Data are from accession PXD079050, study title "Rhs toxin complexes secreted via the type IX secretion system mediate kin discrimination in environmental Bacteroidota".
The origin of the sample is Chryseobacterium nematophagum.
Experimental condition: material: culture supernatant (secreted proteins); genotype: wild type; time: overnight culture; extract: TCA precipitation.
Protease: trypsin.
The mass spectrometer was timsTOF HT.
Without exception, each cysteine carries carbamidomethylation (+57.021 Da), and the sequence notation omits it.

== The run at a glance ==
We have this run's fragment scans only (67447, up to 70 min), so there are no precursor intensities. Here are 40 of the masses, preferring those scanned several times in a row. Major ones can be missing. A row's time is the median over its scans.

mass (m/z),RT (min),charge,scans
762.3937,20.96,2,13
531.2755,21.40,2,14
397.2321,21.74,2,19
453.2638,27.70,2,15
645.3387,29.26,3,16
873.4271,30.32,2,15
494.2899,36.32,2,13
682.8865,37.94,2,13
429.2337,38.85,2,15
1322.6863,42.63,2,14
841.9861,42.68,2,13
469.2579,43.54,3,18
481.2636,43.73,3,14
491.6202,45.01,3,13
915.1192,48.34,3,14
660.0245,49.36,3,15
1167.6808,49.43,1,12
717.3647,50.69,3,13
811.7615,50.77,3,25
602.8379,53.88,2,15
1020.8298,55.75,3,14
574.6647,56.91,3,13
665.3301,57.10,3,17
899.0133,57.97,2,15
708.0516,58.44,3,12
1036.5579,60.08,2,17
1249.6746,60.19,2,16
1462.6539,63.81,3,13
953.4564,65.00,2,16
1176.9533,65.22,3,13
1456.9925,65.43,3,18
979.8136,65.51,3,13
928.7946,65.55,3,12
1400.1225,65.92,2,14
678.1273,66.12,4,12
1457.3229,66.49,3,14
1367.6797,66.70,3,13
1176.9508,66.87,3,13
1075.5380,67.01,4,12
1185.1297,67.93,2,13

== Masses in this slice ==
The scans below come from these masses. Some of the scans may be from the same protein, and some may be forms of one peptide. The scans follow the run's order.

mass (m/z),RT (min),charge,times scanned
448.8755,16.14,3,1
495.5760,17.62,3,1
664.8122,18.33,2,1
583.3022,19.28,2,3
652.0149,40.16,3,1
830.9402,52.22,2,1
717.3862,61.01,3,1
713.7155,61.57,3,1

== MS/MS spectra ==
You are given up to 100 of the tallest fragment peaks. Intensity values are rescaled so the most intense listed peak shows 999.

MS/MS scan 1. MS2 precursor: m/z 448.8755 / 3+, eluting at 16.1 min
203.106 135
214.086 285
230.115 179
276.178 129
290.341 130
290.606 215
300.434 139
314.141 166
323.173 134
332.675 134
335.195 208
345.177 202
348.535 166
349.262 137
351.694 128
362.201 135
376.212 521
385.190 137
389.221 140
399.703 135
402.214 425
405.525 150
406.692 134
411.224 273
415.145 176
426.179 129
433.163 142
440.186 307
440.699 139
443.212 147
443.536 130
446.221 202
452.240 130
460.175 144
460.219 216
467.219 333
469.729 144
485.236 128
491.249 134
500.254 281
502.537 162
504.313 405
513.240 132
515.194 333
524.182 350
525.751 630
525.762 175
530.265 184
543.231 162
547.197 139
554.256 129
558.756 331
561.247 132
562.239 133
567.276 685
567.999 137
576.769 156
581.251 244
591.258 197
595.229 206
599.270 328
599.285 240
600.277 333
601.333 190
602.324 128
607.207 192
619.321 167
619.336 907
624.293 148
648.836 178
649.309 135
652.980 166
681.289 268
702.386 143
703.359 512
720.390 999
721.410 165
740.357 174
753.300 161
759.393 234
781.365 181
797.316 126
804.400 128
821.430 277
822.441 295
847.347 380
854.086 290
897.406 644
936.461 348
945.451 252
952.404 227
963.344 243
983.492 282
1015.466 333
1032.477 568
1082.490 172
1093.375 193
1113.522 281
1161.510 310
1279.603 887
Fragment assignments: 376.212 y3 +TQK, 504.313 y4 +K, 619.336 y5 +D, 720.390 y6 +T, 821.430 y7 +T, 411.224 y7^2, 936.461 y8 +D, 525.762 y9^2 +N, 599.270 y10^2 +M[Oxidation], 524.182 b4, 601.333 y5-H2O, 602.324 y5-NH3, 702.386 y6-H2O, 703.359 y6-NH3, 351.694 y6-H2O^2, 804.400 y7-NH3, 402.214 y7-H2O^2, 460.219 y8-NH3^2, 1032.477 y9-H2O, 567.276 y10-CH4SO^2, 607.207 b5-H2O, 345.177 int. TDK, 446.221 int. TTDK
Sequence: FM[Oxidation]NDTTDKTQK
Assignment confidence: confident, 99%
Competing matches: n/a
Source protein: Uncharacterized protein (D1632_12115, A0A3M7L8M7)

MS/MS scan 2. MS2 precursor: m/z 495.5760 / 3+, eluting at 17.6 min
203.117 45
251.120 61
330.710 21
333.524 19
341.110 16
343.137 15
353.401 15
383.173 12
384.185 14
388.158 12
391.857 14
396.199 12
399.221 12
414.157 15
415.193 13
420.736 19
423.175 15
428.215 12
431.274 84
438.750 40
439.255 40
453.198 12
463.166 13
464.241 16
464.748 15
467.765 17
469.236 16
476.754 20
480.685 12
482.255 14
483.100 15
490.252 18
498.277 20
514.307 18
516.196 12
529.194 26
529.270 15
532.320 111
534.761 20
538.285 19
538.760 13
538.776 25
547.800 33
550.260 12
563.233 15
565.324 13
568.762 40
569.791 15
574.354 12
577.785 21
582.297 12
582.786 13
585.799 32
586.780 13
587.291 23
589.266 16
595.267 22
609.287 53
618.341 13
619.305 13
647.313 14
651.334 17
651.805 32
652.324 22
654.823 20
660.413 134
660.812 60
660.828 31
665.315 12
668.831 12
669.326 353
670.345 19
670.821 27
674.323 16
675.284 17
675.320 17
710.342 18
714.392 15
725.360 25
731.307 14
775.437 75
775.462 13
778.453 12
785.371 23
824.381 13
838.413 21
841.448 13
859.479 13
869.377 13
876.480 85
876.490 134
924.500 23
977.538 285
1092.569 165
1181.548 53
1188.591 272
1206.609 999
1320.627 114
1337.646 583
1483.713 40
Fragment assignments: 431.274 y3 +QKR, 532.320 y4 +T, 660.413 y5 +K, 330.710 y5^2, 775.437 y6 +D, 876.490 y7 +T, 438.750 y7^2, 977.538 y8 +T, 1092.569 y9 +D, 1206.609 y10 +N, 1337.646 y11 +M, 669.326 y11^2, 514.307 y4-H2O, 1188.591 y10-H2O, 1320.627 y11-NH3, 660.812 y11-NH3^2, 251.120 a2, 439.255 y7^2 M+1
Sequence: FMNDTTDKTQKR
Assignment confidence: confident, 99%
Competing matches: n/a
Source protein: Uncharacterized protein (D1632_12115, A0A3M7L8M7)

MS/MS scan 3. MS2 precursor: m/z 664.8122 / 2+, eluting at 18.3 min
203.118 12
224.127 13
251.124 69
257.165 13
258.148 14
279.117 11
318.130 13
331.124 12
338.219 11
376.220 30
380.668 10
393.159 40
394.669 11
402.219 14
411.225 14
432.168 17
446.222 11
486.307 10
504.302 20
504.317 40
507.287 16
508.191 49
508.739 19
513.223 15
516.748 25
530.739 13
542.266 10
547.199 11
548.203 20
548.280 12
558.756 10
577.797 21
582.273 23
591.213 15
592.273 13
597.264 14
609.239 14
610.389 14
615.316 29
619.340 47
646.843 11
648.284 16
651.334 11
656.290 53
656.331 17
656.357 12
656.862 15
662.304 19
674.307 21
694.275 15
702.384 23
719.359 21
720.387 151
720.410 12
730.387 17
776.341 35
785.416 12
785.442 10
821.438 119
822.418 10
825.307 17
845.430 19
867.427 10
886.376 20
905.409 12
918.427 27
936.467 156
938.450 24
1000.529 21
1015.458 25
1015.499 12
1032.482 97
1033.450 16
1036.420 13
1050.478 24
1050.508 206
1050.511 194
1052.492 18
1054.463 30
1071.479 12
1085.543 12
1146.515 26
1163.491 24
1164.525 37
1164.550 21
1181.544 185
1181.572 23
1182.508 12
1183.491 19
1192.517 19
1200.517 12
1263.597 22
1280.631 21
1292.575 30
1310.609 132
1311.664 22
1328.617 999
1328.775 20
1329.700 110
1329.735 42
Against scan 1, this peptide measures about 15.99 Da lighter. Recurring here: that scan's y3, y4, y5, y6, y7, y7^2 and y8. Shifted by that mass: that scan's b4 to 508.191.
Fragment assignments: 376.220 y3 +TQK, 504.317 y4 +K, 619.340 y5 +D, 720.387 y6 +T, 821.438 y7 +T, 411.225 y7^2, 936.467 y8 +D, 1050.508 y9 +N, 1181.544 y10 +M, 279.117 b2 +FM, 393.159 b3 +N, 508.191 b4 +D, 609.239 b5 +T, 825.307 b7 +TD, 1054.463 b9 +KT, 1182.508 b10 +Q, 258.148 y2-NH3, 486.307 y4-H2O, 702.384 y6-H2O, 402.219 y7-H2O^2, 1032.482 y9-H2O, 516.748 y9-H2O^2, 1164.525 y10-NH3, 582.273 y10-H2O^2, 591.213 b5-H2O, 251.124 a2, 656.290 prec-NH3^2, 1328.617 prec, 318.130 int. DTT, 331.124 int. NDT
Sequence: FMNDTTDKTQK
Assignment confidence: confident, 99%
Competing matches: n/a
Source protein: Uncharacterized protein (D1632_12115, A0A3M7L8M7)

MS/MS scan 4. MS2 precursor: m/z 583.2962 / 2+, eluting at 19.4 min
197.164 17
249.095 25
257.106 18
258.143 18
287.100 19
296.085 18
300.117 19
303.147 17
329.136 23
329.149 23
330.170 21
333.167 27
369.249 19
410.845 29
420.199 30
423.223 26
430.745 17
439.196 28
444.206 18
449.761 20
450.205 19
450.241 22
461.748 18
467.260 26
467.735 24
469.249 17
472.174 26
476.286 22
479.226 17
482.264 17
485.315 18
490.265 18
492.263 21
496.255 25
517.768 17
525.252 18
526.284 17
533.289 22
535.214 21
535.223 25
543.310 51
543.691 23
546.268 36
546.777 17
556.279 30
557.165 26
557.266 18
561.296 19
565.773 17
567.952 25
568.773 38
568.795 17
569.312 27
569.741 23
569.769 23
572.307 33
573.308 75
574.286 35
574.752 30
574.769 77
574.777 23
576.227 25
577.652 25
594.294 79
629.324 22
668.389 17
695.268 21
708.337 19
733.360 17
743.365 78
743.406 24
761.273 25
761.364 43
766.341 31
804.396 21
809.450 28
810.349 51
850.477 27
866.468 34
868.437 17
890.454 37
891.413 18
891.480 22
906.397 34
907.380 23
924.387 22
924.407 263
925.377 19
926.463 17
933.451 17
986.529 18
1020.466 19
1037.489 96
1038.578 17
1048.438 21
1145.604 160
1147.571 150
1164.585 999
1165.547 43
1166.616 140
Fragment assignments: 423.223 y3 +FEK, 594.294 y5 +GN, 810.349 y7 +TD, 924.407 y8 +N, 1037.489 y9 +I, 572.307 b5, 629.324 b6 +G, 743.365 b7 +N, 258.143 y2-H2O, 906.397 y8-H2O, 907.380 y8-NH3, 1020.466 y9-NH3, 574.286 prec-H2O^2, 574.777 prec-NH3^2
Sequence: KINTDGNFEK
Assignment confidence: confident, 99%
Competing matches: n/a
Source protein: LysM peptidoglycan-binding domain-containing protein (D1632_03620, A0A3M7LFW1)

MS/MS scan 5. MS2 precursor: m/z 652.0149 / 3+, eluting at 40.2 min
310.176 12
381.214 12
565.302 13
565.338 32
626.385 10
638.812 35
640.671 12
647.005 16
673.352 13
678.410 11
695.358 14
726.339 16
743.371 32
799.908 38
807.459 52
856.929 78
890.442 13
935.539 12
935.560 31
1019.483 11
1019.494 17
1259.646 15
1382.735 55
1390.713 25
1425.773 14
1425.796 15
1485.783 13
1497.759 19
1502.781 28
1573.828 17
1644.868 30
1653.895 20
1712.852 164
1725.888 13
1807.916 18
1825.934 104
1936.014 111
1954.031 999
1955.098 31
Relative to scan 4, the neutral mass is about 788.45 Da heavier. Shared peaks include that scan's b7. Shifted by that mass: that scan's y5 to 1382.735 (y12 here), y8 to 1712.852 (y15 here), y9 to 1825.934 (y16 here).
Fragment assignments: 310.176 y2 +YK, 381.214 y3 +A, 565.338 y5 +LA, 678.410 y6 +I, 807.459 y7 +E, 935.560 y8 +K, 1382.735 y12, 1497.759 y13 +D, 799.908 y14^2 +T, 1712.852 y15 +N, 856.929 y15^2, 1825.934 y16 +I, 743.371 b7, 890.442 b8 +F, 1019.483 b9 +E, 638.812 b11^2 +KE, 695.358 b12^2 +I, 1502.781 b13 +L, 1573.828 b14 +A, 1644.868 b15 +A, 1807.916 b16 +Y, 726.339 b7-NH3, 1485.783 b13-NH3, 1954.031 prec
Sequence: KINTDGNFEKEILAAYK
Assignment confidence: confident, 99%
Competing matches: n/a
Source protein: LysM peptidoglycan-binding domain-containing protein (D1632_03620, A0A3M7LFW1)

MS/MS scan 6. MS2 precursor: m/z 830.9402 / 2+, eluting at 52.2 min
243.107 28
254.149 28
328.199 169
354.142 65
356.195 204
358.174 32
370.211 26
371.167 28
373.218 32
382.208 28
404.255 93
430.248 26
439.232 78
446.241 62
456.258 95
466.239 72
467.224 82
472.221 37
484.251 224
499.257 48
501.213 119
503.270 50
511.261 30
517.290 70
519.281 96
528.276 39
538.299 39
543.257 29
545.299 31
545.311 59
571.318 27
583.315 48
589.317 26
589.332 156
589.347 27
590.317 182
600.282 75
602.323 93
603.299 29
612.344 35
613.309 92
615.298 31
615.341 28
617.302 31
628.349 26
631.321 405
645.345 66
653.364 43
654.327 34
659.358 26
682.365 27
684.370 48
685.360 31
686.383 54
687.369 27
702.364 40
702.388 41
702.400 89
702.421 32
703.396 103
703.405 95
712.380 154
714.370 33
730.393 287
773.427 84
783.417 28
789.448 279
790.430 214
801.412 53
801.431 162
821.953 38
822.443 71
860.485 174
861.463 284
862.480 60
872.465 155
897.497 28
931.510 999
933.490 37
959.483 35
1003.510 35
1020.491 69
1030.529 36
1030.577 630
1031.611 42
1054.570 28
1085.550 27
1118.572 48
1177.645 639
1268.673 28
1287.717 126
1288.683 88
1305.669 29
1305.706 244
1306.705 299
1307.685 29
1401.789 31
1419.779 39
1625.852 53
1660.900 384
Fragment assignments: none made
Sequence: unidentified
A peptide near this m/z would explain some peaks: GGAGLQFVAASIANSGLK, 2+, precursor 830.95. Ions: 243.107 b4, 356.195 b5, 484.251 b6, 589.332 y6, 631.321 b7, 730.393 b8, 789.448 y8, 860.485 y9, 872.465 b10

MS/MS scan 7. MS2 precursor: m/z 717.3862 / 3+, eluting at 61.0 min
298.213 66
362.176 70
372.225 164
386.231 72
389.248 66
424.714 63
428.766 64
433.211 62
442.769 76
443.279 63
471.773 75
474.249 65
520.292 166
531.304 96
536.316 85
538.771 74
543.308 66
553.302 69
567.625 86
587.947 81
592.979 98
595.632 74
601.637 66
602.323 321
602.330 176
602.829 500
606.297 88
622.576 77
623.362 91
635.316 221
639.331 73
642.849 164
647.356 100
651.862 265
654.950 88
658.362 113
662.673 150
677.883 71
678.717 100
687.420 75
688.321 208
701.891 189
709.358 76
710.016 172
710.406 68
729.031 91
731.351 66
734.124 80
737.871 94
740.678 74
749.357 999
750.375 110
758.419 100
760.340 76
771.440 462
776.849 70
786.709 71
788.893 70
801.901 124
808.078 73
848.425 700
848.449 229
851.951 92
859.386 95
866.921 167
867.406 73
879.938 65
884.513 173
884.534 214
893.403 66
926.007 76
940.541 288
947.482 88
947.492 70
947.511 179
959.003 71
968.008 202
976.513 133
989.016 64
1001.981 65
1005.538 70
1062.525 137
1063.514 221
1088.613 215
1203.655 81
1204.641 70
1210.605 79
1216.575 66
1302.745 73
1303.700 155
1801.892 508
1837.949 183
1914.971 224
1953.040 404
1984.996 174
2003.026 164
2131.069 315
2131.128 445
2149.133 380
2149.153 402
Fragment assignments: 389.248 y3 +LTR, 520.292 y4 +M, 635.316 y5 +D, 749.357 y6 +N, 848.425 y7 +V, 424.714 y7^2, 947.492 y8 +V, 474.249 y8^2, 1062.525 y9 +D, 976.513 y17^2, 658.362 b6, 771.440 b7 +I, 386.231 b7^2, 884.534 b8 +I, 442.769 b8^2, 1088.613 b10 +GF, 1203.655 b11 +D, 602.323 b11^2, 651.862 b12^2 +V, 758.419 b14^2 +VN, 372.225 y3-NH3, 731.351 y6-H2O, 1837.949 y16-NH3, 968.008 y17-NH3^2, 642.849 b12-H2O^2, 298.213 int. AII, 433.211 int. IGFD
Sequence: TPPKYAIIGFDVVNDMLTR
Assignment confidence: confident, 99%
Competing matches: n/a
Source protein: LysM peptidoglycan-binding domain-containing protein (D1632_03620, A0A3M7LFW1)

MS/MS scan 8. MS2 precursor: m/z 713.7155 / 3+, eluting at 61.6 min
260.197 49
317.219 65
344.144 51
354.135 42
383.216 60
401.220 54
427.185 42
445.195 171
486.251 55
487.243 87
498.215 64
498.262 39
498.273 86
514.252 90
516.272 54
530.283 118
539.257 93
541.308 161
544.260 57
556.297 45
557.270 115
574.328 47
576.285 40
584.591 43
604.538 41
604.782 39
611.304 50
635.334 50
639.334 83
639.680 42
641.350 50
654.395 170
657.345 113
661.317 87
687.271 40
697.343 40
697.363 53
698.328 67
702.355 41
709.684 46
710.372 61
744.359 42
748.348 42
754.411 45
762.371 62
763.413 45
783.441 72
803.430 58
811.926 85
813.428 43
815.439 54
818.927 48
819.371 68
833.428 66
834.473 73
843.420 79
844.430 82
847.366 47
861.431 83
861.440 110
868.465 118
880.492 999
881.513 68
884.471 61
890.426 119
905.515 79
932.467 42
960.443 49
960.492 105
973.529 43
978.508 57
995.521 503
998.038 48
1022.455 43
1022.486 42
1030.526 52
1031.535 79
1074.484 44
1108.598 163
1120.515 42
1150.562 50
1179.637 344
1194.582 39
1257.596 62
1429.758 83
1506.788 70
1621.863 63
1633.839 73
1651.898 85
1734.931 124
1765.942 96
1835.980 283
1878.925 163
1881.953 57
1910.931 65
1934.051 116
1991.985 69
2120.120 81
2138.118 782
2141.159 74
Fragment assignments: 260.197 y2 +LK, 317.219 y3 +G, 541.308 y5 +SH, 654.395 y6 +L, 783.441 y7 +E, 880.492 y8 +P, 995.521 y9 +N[Deamidated], 498.262 y9^2, 1108.598 y10 +L, 1179.637 y11 +A, 1506.788 y14 +DLV, 1621.863 y15 +D, 1734.931 y16 +I, 1835.980 y17 +T, 748.348 b7, 861.431 b8 +L, 960.492 b9 +V, 1031.535 b10 +A, 383.216 y7-H2O^2, 978.508 y9-NH3, 843.420 b8-H2O, 344.144 int. IDD, 445.195 int. TIDD, 844.430 b8-H2O M+1
Sequence: FGVTIDDLVALN[Deamidated]PELSHGLK
Assignment confidence: confident, 99%
Competing matches: n/a
Source protein: LysM peptidoglycan-binding domain-containing protein (D1632_03620, A0A3M7LFW1)

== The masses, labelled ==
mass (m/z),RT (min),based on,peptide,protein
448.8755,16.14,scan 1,FM[Oxidation]NDTTDKTQK,Uncharacterized protein (A0A3M7L8M7)
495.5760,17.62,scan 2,FMNDTTDKTQKR,Uncharacterized protein (A0A3M7L8M7)
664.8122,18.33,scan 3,FMNDTTDKTQK,Uncharacterized protein (A0A3M7L8M7)
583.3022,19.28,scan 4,KINTDGNFEK,LysM peptidoglycan-binding domain-containing protein (A0A3M7LFW1)
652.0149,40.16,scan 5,KINTDGNFEKEILAAYK,LysM peptidoglycan-binding domain-containing protein (A0A3M7LFW1)
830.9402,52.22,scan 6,not assigned,-
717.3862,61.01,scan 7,TPPKYAIIGFDVVNDMLTR,LysM peptidoglycan-binding domain-containing protein (A0A3M7LFW1)
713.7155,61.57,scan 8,FGVTIDDLVALN[Deamidated]PELSHGLK,LysM peptidoglycan-binding domain-containing protein (A0A3M7LFW1)

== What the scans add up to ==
- Scans 1, 2 and 3: 2 peptides of Uncharacterized protein (D1632_12115, A0A3M7L8M7). These scans cover residues 97-108 of its 192 residues.
- Scans 4, 5, 7 and 8: 4 peptides of LysM peptidoglycan-binding domain-containing protein (D1632_03620, A0A3M7LFW1). These scans cover residues 261-280, 547-563 and 569-587 of its 632 residues.